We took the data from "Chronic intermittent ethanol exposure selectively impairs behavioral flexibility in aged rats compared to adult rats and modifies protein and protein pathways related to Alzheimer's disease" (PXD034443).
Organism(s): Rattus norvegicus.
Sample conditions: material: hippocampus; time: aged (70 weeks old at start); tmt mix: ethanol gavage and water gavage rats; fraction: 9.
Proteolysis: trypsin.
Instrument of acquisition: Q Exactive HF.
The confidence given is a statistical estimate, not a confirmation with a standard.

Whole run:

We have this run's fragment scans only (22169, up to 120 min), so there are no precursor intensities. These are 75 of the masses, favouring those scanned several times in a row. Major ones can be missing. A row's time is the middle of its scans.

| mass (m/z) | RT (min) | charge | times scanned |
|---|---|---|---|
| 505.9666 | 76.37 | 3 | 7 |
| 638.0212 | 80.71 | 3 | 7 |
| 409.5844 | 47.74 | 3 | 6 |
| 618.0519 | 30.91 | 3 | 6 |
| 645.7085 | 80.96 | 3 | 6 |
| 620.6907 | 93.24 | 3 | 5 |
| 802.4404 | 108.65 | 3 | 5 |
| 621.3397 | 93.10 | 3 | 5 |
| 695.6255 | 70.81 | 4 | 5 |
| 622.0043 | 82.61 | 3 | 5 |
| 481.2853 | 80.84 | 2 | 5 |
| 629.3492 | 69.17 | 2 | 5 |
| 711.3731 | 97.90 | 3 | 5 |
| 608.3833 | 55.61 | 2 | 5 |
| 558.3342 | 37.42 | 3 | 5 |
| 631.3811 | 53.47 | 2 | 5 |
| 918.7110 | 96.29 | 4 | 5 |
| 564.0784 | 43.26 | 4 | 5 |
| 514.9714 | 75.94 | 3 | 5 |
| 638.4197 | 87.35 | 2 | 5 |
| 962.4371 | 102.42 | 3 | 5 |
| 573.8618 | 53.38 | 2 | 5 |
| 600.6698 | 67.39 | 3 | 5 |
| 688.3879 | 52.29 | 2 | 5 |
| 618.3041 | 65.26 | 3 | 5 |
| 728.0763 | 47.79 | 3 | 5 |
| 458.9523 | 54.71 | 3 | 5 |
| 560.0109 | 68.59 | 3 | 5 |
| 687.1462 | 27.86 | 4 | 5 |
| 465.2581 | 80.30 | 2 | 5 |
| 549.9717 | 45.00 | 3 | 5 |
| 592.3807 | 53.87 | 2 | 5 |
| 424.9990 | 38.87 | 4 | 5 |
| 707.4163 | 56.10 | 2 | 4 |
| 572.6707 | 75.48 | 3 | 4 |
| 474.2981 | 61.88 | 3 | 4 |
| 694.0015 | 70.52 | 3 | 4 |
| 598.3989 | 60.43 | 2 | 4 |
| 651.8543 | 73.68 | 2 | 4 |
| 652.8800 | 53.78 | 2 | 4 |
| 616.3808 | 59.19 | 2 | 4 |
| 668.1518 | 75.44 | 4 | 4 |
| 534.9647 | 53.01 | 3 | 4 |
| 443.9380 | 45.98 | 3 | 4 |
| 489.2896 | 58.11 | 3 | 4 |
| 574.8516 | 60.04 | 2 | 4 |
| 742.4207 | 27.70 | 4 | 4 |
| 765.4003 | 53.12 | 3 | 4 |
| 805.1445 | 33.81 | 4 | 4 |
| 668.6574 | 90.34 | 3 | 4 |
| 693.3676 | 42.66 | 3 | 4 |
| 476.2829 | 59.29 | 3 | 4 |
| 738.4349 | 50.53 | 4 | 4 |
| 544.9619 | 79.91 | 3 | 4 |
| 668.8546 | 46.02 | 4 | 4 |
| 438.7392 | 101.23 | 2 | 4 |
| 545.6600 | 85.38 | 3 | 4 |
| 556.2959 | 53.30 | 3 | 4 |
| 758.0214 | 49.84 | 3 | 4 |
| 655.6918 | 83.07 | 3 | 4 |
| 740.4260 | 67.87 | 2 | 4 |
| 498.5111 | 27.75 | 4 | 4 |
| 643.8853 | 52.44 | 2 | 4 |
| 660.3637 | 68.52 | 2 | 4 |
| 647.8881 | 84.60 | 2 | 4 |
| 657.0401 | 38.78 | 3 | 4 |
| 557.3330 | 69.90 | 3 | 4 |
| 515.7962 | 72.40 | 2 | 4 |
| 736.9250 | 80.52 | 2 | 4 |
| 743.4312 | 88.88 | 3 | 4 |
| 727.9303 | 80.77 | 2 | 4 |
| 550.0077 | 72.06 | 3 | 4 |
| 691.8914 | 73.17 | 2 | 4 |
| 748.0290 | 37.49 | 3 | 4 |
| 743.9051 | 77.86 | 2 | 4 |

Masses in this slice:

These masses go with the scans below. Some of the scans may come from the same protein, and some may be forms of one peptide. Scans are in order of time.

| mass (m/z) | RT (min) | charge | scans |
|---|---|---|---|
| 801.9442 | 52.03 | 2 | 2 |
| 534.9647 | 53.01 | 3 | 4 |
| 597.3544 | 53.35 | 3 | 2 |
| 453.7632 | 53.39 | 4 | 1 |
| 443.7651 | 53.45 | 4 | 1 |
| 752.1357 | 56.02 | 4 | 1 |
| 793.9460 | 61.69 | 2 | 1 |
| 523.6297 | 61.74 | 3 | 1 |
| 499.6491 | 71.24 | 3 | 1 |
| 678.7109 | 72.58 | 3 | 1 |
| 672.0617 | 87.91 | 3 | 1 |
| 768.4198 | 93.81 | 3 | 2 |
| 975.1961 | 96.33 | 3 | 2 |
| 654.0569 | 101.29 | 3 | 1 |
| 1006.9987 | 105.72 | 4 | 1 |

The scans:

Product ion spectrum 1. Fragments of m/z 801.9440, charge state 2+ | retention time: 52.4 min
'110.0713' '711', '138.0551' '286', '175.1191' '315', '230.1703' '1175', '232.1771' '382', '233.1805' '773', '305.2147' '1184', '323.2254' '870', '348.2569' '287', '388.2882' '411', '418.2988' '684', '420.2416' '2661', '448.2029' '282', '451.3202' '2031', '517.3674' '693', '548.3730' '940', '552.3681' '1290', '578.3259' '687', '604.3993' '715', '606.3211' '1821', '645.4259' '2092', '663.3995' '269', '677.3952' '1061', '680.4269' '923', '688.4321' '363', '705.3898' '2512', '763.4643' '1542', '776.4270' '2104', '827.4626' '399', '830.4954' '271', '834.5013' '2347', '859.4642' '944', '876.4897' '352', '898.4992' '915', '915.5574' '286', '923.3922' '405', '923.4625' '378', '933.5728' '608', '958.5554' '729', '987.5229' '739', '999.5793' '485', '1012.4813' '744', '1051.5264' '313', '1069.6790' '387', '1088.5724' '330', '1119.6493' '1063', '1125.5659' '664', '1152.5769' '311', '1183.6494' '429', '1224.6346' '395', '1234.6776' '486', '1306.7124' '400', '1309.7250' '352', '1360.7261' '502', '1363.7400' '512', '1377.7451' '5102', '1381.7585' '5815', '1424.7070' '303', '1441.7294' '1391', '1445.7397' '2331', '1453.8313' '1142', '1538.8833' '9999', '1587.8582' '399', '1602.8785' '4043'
Peak assignments: 305.2147 -> intact tag, 420.2416 -> b1, 451.3202 -> y1, 552.3681 -> y2, 578.3259 -> a2, 606.3211 -> b2, 663.3995 -> y3-NH3, 677.3952 -> a3, 680.4269 -> y3, 705.3898 -> b3, 763.4643 -> y4-CH4SO, 776.4270 -> b4, 827.4626 -> y4, 834.5013 -> y5-CH4SO, 859.4642 -> b5-CH4SO, 898.4992 -> y5, 923.4625 -> b5, 933.5728 -> y6-CH4SO, 987.5229 -> b6-CH4SO, 1051.5264 -> b6, 1088.5724 -> b7-CH4SO, 1119.6493 -> y7-CH4SO, 1152.5769 -> b7, 1183.6494 -> y7, 1602.8785 -> p
First choice: [TMTpro]-DWVAM[Oxidation]QTK[TMTpro]
Assignment confidence: 0.99
From: Cytochrome c oxidase subunit 4 isoform 1, mitochondrial (Cox4i1, P10888)

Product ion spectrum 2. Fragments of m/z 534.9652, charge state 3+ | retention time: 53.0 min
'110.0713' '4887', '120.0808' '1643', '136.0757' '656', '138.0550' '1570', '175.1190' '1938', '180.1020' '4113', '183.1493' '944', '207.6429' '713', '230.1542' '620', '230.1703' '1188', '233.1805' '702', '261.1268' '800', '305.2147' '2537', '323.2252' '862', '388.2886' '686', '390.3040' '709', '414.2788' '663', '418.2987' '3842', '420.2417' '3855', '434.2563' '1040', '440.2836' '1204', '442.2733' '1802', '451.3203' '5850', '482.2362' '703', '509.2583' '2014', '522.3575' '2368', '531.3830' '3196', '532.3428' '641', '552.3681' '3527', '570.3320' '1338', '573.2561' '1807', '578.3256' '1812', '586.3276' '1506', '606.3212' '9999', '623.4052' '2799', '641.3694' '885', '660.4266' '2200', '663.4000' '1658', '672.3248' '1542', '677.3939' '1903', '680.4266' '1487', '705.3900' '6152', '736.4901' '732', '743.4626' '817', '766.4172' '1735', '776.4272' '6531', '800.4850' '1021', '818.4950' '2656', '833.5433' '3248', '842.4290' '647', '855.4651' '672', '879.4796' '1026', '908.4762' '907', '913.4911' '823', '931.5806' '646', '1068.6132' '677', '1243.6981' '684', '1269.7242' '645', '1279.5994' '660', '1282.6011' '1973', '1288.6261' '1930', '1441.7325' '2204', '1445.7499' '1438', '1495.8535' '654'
The same neutral mass as scan 1, at another charge. Recurring here: that scan's b1, b2, b3, b4, y1, y2 and y3.
Peak assignments: 305.2147 -> intact tag, 420.2417 -> b1, 451.3203 -> y1, 552.3681 -> y2, 578.3256 -> a2, 606.3212 -> b2, 663.4000 -> y3-NH3, 677.3939 -> a3, 680.4266 -> y3, 705.3900 -> b3, 776.4272 -> b4
First choice: [TMTpro]-DWVAM[Oxidation]QTK[TMTpro]
Assignment confidence: 0.99
From: Cytochrome c oxidase subunit 4 isoform 1, mitochondrial (Cox4i1, P10888)

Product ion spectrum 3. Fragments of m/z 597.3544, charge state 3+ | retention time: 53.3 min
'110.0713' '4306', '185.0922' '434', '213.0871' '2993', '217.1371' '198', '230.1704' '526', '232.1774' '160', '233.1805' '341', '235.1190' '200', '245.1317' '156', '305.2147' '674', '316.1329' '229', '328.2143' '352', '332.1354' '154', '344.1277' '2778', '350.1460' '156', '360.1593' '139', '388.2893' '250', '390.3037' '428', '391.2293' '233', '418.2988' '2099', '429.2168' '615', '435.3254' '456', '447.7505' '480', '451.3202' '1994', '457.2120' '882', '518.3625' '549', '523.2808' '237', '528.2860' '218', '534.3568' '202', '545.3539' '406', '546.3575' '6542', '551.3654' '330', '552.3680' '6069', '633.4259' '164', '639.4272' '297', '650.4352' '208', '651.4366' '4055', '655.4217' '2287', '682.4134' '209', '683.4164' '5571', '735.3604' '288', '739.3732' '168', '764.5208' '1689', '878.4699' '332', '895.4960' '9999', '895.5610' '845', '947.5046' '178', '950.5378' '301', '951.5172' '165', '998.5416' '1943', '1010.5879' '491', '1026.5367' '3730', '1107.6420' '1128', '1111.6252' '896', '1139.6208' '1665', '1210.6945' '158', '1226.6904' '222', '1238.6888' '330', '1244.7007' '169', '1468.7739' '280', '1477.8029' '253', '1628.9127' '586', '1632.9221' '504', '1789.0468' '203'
Peak assignments: 110.0713 -> imm H, 185.0922 -> int(PD-CO), 213.0871 -> int(PD), 217.1371 -> int(ML-CO), 235.1190 -> int(HP), 245.1317 -> int(ML), 305.2147 -> intact tag, 344.1277 -> int(PDM), 350.1460 -> int(HPD), 360.1593 -> int(DML), 390.3037 -> a1, 418.2988 -> b1, 451.3202 -> y1, 457.2120 -> int(PDML), 518.3625 -> a2, 534.3568 -> y2-H2O, 546.3575 -> b2, 552.3680 -> y2, 633.4259 -> y3-H2O, 651.4366 -> y3, 655.4217 -> a3, 683.4164 -> b3, 764.5208 -> y4, 878.4699 -> b5-NH3, 895.4960 -> b5, 895.5610 -> y5, 998.5416 -> a6, 1010.5879 -> y6, 1026.5367 -> b6, 1107.6420 -> y7, 1111.6252 -> a7, 1139.6208 -> b7, 1210.6945 -> a8, 1226.6904 -> y8-H2O, 1238.6888 -> b8, 1244.7007 -> y8
First choice: [TMTpro]-LQHPDMLVTK[TMTpro]
Assignment confidence: 0.99
From: Band 4.1-like protein 1 (Epb41l1, Q9WTP0)

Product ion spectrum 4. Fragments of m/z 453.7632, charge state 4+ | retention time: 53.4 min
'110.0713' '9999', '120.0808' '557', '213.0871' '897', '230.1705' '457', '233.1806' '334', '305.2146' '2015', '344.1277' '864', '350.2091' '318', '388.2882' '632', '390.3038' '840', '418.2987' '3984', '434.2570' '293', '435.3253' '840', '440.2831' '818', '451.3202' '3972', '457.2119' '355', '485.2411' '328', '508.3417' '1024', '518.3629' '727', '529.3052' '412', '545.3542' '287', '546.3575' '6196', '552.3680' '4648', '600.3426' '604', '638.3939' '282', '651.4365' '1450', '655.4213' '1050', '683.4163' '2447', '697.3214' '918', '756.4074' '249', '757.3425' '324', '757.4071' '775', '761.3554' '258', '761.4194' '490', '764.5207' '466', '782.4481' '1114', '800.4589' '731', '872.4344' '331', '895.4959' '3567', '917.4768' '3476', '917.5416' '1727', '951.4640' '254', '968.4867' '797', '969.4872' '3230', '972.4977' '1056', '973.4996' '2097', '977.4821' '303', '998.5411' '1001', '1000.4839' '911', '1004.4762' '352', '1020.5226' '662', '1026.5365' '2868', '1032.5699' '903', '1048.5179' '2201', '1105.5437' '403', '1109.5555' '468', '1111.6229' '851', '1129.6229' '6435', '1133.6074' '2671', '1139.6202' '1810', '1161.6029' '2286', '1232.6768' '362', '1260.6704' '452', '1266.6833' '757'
Against scan 3, the neutral mass is about 21.98 Da heavier. Recurring here: scan 3's b1, b2, b3, y1, y2, y3 and y4. Shifted by that mass: scan 3's b5 to 917.4768, b6 to 1048.5179, b7 to 1161.6029, b8 to 1260.6704, y6 to 1032.5699.
Peak assignments: 110.0713 -> imm H, 305.2146 -> intact tag, 390.3038 -> a1, 418.2987 -> b1, 451.3202 -> y1, 518.3629 -> a2, 546.3575 -> b2, 552.3680 -> y2, 651.4365 -> y3, 655.4213 -> a3, 683.4163 -> b3, 764.5207 -> y4, 917.4768 -> b5, 1020.5226 -> a6, 1032.5699 -> y6, 1048.5179 -> b6, 1129.6229 -> y7, 1133.6074 -> a7, 1161.6029 -> b7, 1232.6768 -> a8, 1260.6704 -> b8, 1266.6833 -> y8
First choice: [TMTpro]-LQHPDMLVTK[TMTpro] and a sodium ion in place of a proton (+21.982 Da), position not fixed by the fragments
Assignment confidence: 0.90
From: Band 4.1-like protein 1 (Epb41l1, Q9WTP0)

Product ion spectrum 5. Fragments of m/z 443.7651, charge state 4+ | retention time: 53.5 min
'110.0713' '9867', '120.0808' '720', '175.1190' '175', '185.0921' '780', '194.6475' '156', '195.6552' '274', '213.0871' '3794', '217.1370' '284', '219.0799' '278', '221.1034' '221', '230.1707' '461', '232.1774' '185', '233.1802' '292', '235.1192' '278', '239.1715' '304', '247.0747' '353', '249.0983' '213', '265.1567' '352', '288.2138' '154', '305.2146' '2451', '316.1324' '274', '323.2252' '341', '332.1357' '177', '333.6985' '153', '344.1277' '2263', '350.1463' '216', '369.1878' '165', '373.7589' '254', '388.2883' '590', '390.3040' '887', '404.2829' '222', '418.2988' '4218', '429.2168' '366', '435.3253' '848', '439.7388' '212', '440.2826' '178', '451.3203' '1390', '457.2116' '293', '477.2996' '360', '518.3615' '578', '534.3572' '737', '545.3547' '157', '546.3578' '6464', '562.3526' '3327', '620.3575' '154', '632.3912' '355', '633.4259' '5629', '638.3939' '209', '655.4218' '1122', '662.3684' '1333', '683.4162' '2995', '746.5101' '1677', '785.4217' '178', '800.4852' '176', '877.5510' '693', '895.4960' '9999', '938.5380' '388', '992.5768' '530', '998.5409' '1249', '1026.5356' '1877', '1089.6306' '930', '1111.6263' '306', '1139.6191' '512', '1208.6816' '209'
Relative to scan 3, this peptide measures about 18.01 Da lighter. Recurring here: that scan's b1, b2, b3, b5, b6, b7 and y1. Moved by the same mass: scan 3's y2 to 534.3572, y3 to 633.4259, y4 to 746.5101, y5 to 877.5510, y6 to 992.5768.
Peak assignments: 110.0713 -> imm H, 185.0921 -> int(PD-CO), 213.0871 -> int(PD), 219.0799 -> int(DM-CO), 235.1192 -> int(HP), 247.0747 -> int(DM), 305.2146 -> intact tag, 333.6985 -> b3-NH3 2+, 344.1277 -> int(PDM), 350.1463 -> int(HPD), 373.7589 -> y4 2+, 390.3040 -> a1, 418.2988 -> b1, 439.7388 -> b5-NH3 2+, 451.3203 -> y1, 457.2116 -> int(PDML), 518.3615 -> a2, 534.3572 -> y2, 546.3578 -> b2, 633.4259 -> y3, 655.4218 -> a3, 683.4162 -> b3, 746.5101 -> y4, 877.5510 -> y5, 895.4960 -> b5, 992.5768 -> y6, 998.5409 -> a6, 1026.5356 -> b6, 1089.6306 -> y7, 1111.6263 -> a7, 1139.6191 -> b7, 1208.6816 -> y8-H2O
First choice: [TMTpro]-LQHPDMLVT[Dehydrated]K[TMTpro]
Assignment confidence: 0.90
From: Band 4.1-like protein 1 (Epb41l1, Q9WTP0)

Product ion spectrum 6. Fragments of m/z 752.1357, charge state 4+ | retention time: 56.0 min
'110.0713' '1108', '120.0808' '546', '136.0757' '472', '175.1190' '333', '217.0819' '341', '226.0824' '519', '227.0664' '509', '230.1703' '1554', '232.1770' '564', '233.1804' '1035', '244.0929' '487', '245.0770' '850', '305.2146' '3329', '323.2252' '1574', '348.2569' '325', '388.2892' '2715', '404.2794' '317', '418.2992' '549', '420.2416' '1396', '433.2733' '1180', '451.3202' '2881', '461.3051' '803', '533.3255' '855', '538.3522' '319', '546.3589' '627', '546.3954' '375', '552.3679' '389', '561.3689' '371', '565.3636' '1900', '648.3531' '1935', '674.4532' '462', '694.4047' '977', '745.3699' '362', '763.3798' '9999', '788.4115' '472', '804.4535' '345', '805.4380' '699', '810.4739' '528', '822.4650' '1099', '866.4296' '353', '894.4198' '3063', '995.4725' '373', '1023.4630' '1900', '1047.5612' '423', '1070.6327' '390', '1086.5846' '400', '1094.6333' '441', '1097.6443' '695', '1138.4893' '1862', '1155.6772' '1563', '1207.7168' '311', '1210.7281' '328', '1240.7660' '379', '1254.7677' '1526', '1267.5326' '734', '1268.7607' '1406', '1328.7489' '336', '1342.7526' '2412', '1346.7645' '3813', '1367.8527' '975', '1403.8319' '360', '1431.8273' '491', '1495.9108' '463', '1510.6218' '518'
Peak assignments: 217.0819 -> int(ED-CO), 226.0824 -> int(EN-H2O), 227.0664 -> int(ED-H2O), 244.0929 -> int(EN), 245.0770 -> int(ED), 305.2146 -> intact tag, 420.2416 -> b1, 451.3202 -> y1, 533.3255 -> b2, 546.3954 -> int(LK[TMTpro]), 561.3689 -> int(K[TMTpro]Q), 565.3636 -> y2, 648.3531 -> b3, 674.4532 -> int(QLK[TMTpro]), 694.4047 -> y3, 745.3699 -> b4-H2O, 763.3798 -> b4, 804.4535 -> y4-H2O, 805.4380 -> y4-NH3, 822.4650 -> y4, 866.4296 -> a5, 894.4198 -> b5, 995.4725 -> a6, 1023.4630 -> b6, 1047.5612 -> y12-H2O 2+, 1138.4893 -> b7, 1254.7677 -> y5, 1267.5326 -> b8, 1367.8527 -> y6, 1495.9108 -> y7, 1510.6218 -> b10
First choice: [TMTpro]-DLDDMEDENEQLK[TMTpro]QENK[TMTpro]
Assignment confidence: 0.99
From: PRKC apoptosis WT1 regulator protein (Pawr, Q62627)

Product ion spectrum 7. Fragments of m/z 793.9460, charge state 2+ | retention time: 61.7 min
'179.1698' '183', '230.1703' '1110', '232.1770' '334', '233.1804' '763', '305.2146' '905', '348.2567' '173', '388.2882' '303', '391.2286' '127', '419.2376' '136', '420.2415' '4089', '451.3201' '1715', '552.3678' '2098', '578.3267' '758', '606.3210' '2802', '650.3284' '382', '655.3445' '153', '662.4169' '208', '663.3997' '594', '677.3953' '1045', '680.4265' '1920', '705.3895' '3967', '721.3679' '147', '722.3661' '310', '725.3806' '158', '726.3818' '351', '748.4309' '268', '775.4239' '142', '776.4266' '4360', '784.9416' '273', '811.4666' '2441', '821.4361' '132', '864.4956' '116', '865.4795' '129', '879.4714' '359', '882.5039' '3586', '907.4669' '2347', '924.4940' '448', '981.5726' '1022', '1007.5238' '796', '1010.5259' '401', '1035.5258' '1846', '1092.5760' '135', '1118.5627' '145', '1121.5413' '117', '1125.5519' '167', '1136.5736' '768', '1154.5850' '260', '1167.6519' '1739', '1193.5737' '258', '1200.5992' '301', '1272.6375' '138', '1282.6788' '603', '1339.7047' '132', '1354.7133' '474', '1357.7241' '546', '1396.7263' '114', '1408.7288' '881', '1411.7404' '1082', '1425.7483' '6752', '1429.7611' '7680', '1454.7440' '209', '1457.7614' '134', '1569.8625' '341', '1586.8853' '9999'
Compared with scan 1, the neutral mass is about 16.00 Da lighter. Recurring here: scan 1's b1, b2, b3, b4, y1, y2 and y3. Moved by the same mass: that scan's b5 to 907.4669, b6 to 1035.5258, b7 to 1136.5736, y4 to 811.4666, y5 to 882.5039.
Peak assignments: 305.2146 -> intact tag, 420.2415 -> b1, 451.3201 -> y1, 552.3678 -> y2, 578.3267 -> a2, 606.3210 -> b2, 662.4169 -> y3-H2O, 663.3997 -> y3-NH3, 677.3953 -> a3, 680.4265 -> y3, 705.3895 -> b3, 748.4309 -> a4, 776.4266 -> b4, 784.9416 -> p-H2O 2+, 811.4666 -> y4, 864.4956 -> y5-H2O, 865.4795 -> y5-NH3, 879.4714 -> a5, 882.5039 -> y5, 907.4669 -> b5, 981.5726 -> y6, 1007.5238 -> a6, 1035.5258 -> b6, 1118.5627 -> b7-H2O, 1136.5736 -> b7, 1167.6519 -> y7, 1586.8853 -> p
First choice: [TMTpro]-DWVAMQTK[TMTpro]
Assignment confidence: 0.99
From: Cytochrome c oxidase subunit 4 isoform 1, mitochondrial (Cox4i1, P10888)

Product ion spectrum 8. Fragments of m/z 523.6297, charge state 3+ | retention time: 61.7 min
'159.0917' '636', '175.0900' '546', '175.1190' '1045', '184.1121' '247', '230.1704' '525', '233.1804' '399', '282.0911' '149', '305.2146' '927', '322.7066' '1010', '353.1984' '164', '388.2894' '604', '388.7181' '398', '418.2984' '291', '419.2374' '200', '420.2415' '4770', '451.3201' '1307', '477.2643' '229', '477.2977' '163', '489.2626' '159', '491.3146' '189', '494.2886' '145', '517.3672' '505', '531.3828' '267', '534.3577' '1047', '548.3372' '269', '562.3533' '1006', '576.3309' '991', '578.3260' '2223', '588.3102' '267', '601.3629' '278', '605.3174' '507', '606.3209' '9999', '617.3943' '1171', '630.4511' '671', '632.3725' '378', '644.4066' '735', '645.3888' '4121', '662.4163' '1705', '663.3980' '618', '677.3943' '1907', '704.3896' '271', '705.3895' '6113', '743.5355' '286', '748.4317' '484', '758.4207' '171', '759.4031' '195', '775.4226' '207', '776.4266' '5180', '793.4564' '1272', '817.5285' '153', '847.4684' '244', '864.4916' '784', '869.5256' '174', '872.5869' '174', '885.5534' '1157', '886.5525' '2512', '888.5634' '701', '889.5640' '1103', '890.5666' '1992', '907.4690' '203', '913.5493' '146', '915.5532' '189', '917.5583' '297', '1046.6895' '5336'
Compared with scan 7, the neutral mass is about 18.01 Da lighter. Shared peaks include scan 7's b1, b2, b3, b4, b5 and y1. Moved by the same mass: scan 7's y2 to 534.3577, y3 to 662.4163, y4 to 793.4564, y5 to 864.4916.
Peak assignments: 159.0917 -> imm W, 305.2146 -> intact tag, 322.7066 -> y3-H2O 2+, 388.7181 -> y4-NH3 2+, 420.2415 -> b1, 451.3201 -> y1, 534.3577 -> y2, 578.3260 -> a2, 588.3102 -> b2-H2O, 606.3209 -> b2, 644.4066 -> y3-H2O, 645.3888 -> y3-NH3, 662.4163 -> y3, 677.3943 -> a3, 705.3895 -> b3, 748.4317 -> a4, 758.4207 -> b4-H2O, 776.4266 -> b4, 793.4564 -> y4, 847.4684 -> y5-NH3, 864.4916 -> y5, 907.4690 -> b5
First choice: [TMTpro]-DWVAMQT[Dehydrated]K[TMTpro]
Assignment confidence: 0.90
From: Cytochrome c oxidase subunit 4 isoform 1, mitochondrial (Cox4i1, P10888)

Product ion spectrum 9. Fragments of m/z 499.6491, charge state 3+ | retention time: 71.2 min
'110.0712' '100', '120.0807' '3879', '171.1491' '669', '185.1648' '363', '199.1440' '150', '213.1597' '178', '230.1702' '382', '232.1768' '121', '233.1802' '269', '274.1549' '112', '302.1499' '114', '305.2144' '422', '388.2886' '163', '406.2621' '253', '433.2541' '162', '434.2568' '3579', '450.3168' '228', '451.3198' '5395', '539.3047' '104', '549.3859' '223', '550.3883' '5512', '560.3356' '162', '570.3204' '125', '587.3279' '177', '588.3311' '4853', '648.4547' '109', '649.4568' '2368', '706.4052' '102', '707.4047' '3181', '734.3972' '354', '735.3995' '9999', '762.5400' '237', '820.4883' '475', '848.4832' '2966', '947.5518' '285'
Peak assignments: 120.0807 -> imm F, 171.1491 -> int(VV-CO), 185.1648 -> int(IV-CO), 199.1440 -> int(VV), 213.1597 -> int(IV), 302.1499 -> int(PGF), 305.2144 -> intact tag, 406.2621 -> a1, 434.2568 -> b1, 451.3198 -> y1, 550.3883 -> y2, 560.3356 -> a3, 570.3204 -> b3-H2O, 588.3311 -> b3, 649.4568 -> y3, 707.4047 -> a4, 735.3995 -> b4, 762.5400 -> y4, 820.4883 -> a5, 848.4832 -> b5, 947.5518 -> b6
First choice: [TMTpro]-EPGFIVVK[TMTpro]
Assignment confidence: 0.99
From: Oxidation resistance protein 1 (Oxr1, A0A0G2K7Y2)

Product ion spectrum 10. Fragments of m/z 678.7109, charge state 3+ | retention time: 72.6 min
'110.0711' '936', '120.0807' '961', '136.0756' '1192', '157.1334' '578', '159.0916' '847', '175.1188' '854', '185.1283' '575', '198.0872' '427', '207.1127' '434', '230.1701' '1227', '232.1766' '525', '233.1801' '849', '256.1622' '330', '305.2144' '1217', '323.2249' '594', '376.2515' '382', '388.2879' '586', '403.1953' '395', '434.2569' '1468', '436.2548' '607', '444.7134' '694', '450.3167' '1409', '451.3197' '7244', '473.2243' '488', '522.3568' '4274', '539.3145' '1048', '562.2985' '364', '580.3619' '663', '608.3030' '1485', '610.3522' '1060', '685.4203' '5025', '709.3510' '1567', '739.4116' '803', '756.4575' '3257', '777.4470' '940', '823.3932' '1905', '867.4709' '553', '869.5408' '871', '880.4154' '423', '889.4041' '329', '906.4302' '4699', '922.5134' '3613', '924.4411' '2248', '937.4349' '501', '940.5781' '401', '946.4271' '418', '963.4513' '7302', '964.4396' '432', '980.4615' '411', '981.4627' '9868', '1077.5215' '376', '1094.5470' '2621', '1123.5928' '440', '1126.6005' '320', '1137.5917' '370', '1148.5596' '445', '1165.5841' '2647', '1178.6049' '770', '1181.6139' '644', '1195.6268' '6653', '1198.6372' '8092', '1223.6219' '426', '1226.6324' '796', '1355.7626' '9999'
Peak assignments: 136.0756 -> imm Y, 157.1334 -> int(LA-CO), 185.1283 -> int(LA), 305.2144 -> intact tag, 436.2548 -> b1, 451.3197 -> y1, 522.3568 -> y2, 608.3030 -> b3, 685.4203 -> y3, 709.3510 -> b4, 756.4575 -> y4, 823.3932 -> b5, 869.5408 -> y5, 906.4302 -> b6-H2O, 924.4411 -> b6, 940.5781 -> y6, 963.4513 -> b7-H2O, 964.4396 -> b7-NH3, 981.4627 -> b7, 1077.5215 -> b8-NH3, 1094.5470 -> b8, 1137.5917 -> a9, 1148.5596 -> b9-NH3, 1165.5841 -> b9
First choice: [TMTpro]-MGDTNTGLALAYAK[TMTpro]
Assignment confidence: 0.99
From: von Willebrand factor A domain-containing protein 1 (Vwa1, Q642A6)

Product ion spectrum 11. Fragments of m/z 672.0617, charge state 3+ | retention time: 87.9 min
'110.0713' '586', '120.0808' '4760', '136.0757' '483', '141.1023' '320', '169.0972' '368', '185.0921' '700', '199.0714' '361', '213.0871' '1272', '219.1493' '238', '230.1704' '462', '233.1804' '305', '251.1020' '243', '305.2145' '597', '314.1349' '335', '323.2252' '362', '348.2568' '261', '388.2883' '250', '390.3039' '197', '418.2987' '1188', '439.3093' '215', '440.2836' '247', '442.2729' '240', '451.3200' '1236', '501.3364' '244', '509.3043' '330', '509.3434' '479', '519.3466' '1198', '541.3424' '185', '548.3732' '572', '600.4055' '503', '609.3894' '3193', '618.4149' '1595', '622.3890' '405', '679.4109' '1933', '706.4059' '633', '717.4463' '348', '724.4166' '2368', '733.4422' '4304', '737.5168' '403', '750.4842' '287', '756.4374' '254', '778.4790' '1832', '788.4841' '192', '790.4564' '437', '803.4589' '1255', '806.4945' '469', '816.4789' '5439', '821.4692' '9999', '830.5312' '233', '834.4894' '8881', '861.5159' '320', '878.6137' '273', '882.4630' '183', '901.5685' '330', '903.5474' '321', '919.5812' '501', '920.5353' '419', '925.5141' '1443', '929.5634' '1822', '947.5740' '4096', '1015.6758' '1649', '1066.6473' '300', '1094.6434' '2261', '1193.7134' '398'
Peak assignments: 120.0808 -> imm F, 185.0921 -> int(PN[Deamidated]-CO), 213.0871 -> int(PN[Deamidated]), 305.2145 -> intact tag, 314.1349 -> int(PN[Deamidated]T), 390.3039 -> a1, 418.2987 -> b1, 451.3200 -> y1, 501.3364 -> b2-H2O, 519.3466 -> b2, 600.4055 -> b3-H2O, 609.3894 -> y3, 618.4149 -> b3, 706.4059 -> y4-H2O, 724.4166 -> y4, 733.4422 -> b4, 803.4589 -> y5-H2O, 806.4945 -> a5, 816.4789 -> b5-H2O, 821.4692 -> y5, 834.4894 -> b5, 919.5812 -> a6, 920.5353 -> y6, 929.5634 -> b6-H2O, 947.5740 -> b6, 1066.6473 -> a7, 1094.6434 -> b7, 1193.7134 -> b8
First choice: [TMTpro]-LTVDTIFVPN[Deamidated]TGK[TMTpro]
Assignment confidence: 0.99
From: Non-selective voltage-gated ion channel VDAC3 (Vdac3, Q9R1Z0)

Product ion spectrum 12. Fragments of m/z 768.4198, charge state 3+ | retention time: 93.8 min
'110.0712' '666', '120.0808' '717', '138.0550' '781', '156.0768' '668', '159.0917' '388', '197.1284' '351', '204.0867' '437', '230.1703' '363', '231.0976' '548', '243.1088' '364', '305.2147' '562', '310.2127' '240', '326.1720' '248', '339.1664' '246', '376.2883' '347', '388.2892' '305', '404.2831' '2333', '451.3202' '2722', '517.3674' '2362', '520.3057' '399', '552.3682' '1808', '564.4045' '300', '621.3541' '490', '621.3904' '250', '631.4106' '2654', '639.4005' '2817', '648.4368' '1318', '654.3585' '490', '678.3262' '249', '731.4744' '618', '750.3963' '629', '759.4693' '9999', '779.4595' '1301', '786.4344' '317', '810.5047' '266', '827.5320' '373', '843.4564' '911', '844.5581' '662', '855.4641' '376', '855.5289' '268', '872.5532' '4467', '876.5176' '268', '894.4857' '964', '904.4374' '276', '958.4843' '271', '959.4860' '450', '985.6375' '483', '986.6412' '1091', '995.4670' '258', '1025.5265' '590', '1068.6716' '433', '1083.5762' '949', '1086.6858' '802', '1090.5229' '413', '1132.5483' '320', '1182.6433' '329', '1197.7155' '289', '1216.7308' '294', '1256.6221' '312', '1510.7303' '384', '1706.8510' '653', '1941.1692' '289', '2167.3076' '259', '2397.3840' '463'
Peak assignments: none made
First choice: none found

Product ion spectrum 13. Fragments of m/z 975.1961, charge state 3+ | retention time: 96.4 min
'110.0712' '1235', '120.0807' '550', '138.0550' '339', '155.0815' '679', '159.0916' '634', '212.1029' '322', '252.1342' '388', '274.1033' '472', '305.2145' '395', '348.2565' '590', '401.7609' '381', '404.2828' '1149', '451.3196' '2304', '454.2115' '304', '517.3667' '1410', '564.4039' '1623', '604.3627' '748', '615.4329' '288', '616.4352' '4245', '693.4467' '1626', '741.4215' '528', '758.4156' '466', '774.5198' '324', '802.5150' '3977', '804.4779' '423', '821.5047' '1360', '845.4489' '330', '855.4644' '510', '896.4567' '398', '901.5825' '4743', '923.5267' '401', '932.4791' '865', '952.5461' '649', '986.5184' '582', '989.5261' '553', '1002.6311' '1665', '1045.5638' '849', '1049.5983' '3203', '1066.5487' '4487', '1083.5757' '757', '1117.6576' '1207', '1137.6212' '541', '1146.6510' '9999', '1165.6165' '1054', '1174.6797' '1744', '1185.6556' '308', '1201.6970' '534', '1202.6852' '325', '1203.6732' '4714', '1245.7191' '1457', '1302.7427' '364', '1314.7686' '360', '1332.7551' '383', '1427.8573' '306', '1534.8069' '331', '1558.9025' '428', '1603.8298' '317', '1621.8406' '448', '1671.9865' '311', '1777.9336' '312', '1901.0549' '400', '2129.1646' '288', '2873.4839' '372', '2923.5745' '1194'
Peak assignments: 155.0815 -> int(GP), 159.0916 -> imm W, 252.1342 -> int(GPP), 274.1033 -> int(TDG), 305.2145 -> intact tag, 404.2828 -> b1, 451.3196 -> y1, 454.2115 -> int(PPMQ), 517.3667 -> b2, 564.4039 -> y2, 616.4352 -> b3, 693.4467 -> y3, 774.5198 -> a4, 802.5150 -> b4, 804.4779 -> y4-NH3, 821.5047 -> y4, 901.5825 -> b5, 952.5461 -> y5, 1002.6311 -> b6, 1049.5983 -> y6, 1117.6576 -> b7, 1146.6510 -> y7, 1174.6797 -> b8, 1185.6556 -> y8-H2O, 1203.6732 -> y8, 1245.7191 -> b9, 1302.7427 -> y9, 1332.7551 -> b10, 1534.8069 -> b12, 1603.8298 -> b13-H2O, 1621.8406 -> b13, 1777.9336 -> b15, 2923.5745 -> p
First choice: [TMTpro]-VLVWVTDGASSDSVGPPMQELK[TMTpro]
Assignment confidence: 0.99
From: von Willebrand factor A domain-containing protein 1 (Vwa1, Q642A6)

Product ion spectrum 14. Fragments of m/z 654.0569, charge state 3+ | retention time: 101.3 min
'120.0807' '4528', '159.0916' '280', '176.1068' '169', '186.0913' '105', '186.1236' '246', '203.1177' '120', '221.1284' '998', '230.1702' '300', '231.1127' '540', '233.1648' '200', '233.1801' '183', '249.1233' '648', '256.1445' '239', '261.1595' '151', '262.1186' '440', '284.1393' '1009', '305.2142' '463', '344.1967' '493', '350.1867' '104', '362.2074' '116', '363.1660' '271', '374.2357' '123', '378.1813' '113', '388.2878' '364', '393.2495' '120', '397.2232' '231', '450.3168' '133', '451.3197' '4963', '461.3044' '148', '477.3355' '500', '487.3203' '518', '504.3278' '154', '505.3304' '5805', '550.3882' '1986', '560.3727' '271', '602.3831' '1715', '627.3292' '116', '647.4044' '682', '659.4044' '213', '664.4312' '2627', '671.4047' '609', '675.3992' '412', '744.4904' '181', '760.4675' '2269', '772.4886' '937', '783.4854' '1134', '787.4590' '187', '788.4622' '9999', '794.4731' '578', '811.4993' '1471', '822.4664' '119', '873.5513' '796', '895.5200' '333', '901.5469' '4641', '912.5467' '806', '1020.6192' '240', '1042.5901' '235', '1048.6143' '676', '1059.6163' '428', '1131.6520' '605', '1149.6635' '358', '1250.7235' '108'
Peak assignments: 120.0807 -> imm F, 159.0916 -> imm W, 221.1284 -> int(FT-CO), 231.1127 -> int(FT-H2O), 233.1648 -> int(LF-CO), 249.1233 -> int(FT), 256.1445 -> int(PW-CO), 261.1595 -> int(LF), 262.1186 -> int(FN), 284.1393 -> int(PW), 305.2142 -> intact tag, 344.1967 -> int(LFT-H2O), 362.2074 -> int(LFT), 363.1660 -> int(TFN), 397.2232 -> int(LPW), 451.3197 -> y1, 477.3355 -> a2, 487.3203 -> b2-H2O, 505.3304 -> b2, 550.3882 -> y2, 602.3831 -> b3, 647.4044 -> y3-NH3, 664.4312 -> y3, 760.4675 -> a4, 788.4622 -> b4, 794.4731 -> y4-NH3, 811.4993 -> y4, 873.5513 -> a5, 895.5200 -> y5-NH3, 901.5469 -> b5, 912.5467 -> y5, 1020.6192 -> a6, 1042.5901 -> y6-NH3, 1048.6143 -> b6, 1059.6163 -> y6, 1131.6520 -> b7-H2O, 1149.6635 -> b7
First choice: [TMTpro]-SLPWLFTFNVK[TMTpro]
Assignment confidence: 0.99
From: a variant or close relative of Band 4.1-like protein 1 (Epb41l1, Q9WTP0)

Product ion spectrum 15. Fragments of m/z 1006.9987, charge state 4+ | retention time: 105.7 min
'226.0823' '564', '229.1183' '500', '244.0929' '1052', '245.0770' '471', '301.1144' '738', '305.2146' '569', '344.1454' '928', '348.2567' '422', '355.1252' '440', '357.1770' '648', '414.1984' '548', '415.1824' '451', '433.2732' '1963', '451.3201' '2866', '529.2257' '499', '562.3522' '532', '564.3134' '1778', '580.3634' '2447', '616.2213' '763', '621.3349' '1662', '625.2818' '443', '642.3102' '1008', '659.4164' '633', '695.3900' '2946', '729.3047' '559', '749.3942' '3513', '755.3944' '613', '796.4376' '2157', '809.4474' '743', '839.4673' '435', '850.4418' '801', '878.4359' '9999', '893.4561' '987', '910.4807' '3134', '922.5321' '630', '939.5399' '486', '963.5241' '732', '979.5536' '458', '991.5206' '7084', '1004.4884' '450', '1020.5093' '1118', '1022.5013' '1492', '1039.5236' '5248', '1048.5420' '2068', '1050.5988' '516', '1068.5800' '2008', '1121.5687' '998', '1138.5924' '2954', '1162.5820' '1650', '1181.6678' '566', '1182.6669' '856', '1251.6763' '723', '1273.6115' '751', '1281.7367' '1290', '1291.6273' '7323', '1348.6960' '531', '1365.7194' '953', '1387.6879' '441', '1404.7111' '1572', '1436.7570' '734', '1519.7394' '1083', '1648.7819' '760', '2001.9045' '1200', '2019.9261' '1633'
Peak assignments: 226.0823 -> int(NE-H2O), 229.1183 -> int(LD), 244.0929 -> int(NE), 245.0770 -> int(DE), 301.1144 -> int(GNE), 305.2146 -> intact tag, 344.1454 -> int(IDD), 357.1770 -> int(NEL), 414.1984 -> int(EIGN), 415.1824 -> int(DDLA), 433.2732 -> b1, 451.3201 -> y1, 562.3522 -> y2-H2O, 564.3134 -> b2, 580.3634 -> y2, 621.3349 -> b3, 695.3900 -> y3, 749.3942 -> b4, 796.4376 -> y4, 850.4418 -> a5, 878.4359 -> b5, 893.4561 -> y5-NH3, 910.4807 -> y5, 963.5241 -> a6, 991.5206 -> b6, 1022.5013 -> y6-NH3, 1039.5236 -> y6, 1048.5420 -> b7, 1121.5687 -> y7-NH3, 1138.5924 -> y7, 1162.5820 -> b8, 1251.6763 -> y8, 1273.6115 -> b9-H2O, 1291.6273 -> b9, 1348.6960 -> y9-NH3, 1365.7194 -> y9, 1387.6879 -> b10-NH3, 1404.7111 -> b10, 1436.7570 -> y10, 1519.7394 -> b11, 1648.7819 -> b12, 2001.9045 -> b15-H2O, 2019.9261 -> b15
First choice: [TMTpro]-QMGQEIGNELDEQNEIIDDLANLVENTDEK[TMTpro]
Assignment confidence: 0.99
From: Syntaxin-8 (Stx8, Q9Z2Q7)

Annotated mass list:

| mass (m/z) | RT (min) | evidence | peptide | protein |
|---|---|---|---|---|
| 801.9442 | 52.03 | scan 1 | [TMTpro]-DWVAM[Oxidation]QTK[TMTpro] | Cox4i1 |
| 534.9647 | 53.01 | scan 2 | [TMTpro]-DWVAM[Oxidation]QTK[TMTpro] | Cox4i1 |
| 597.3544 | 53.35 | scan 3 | [TMTpro]-LQHPDMLVTK[TMTpro] | Epb41l1 |
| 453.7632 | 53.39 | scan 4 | [TMTpro]-LQHPDMLVTK[TMTpro], carrying a sodium ion in place of a proton (+21.982 Da) at an undetermined site | Epb41l1 |
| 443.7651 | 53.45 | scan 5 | [TMTpro]-LQHPDMLVT[Dehydrated]K[TMTpro] | Epb41l1 |
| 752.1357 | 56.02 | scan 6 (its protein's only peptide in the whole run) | [TMTpro]-DLDDMEDENEQLK[TMTpro]QENK[TMTpro] | Pawr (rests on one peptide) |
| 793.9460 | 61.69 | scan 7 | [TMTpro]-DWVAMQTK[TMTpro] | Cox4i1 |
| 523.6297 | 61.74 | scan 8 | [TMTpro]-DWVAMQT[Dehydrated]K[TMTpro] | Cox4i1 |
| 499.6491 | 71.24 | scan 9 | [TMTpro]-EPGFIVVK[TMTpro] | Oxr1 |
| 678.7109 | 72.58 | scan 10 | [TMTpro]-MGDTNTGLALAYAK[TMTpro] | Vwa1 |
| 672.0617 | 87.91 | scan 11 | [TMTpro]-LTVDTIFVPN[Deamidated]TGK[TMTpro] | Vdac3 |
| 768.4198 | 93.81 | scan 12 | unknown | - |
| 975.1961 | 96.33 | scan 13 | [TMTpro]-VLVWVTDGASSDSVGPPMQELK[TMTpro] | Vwa1 |
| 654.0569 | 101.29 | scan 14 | [TMTpro]-SLPWLFTFNVK[TMTpro] | a variant or close relative of Epb41l1 |
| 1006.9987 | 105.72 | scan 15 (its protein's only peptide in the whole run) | [TMTpro]-QMGQEIGNELDEQNEIIDDLANLVENTDEK[TMTpro] | Stx8 (rests on one peptide) |

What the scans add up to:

- Scans 3, 4, 5 and 14: 2 peptides of Band 4.1-like protein 1 (Epb41l1, Q9WTP0) or of its close relatives.
- Scans 10 and 13: 2 peptides of von Willebrand factor A domain-containing protein 1 (Vwa1, Q642A6). These scans cover residues 108-121 and 138-159 of its 415 residues.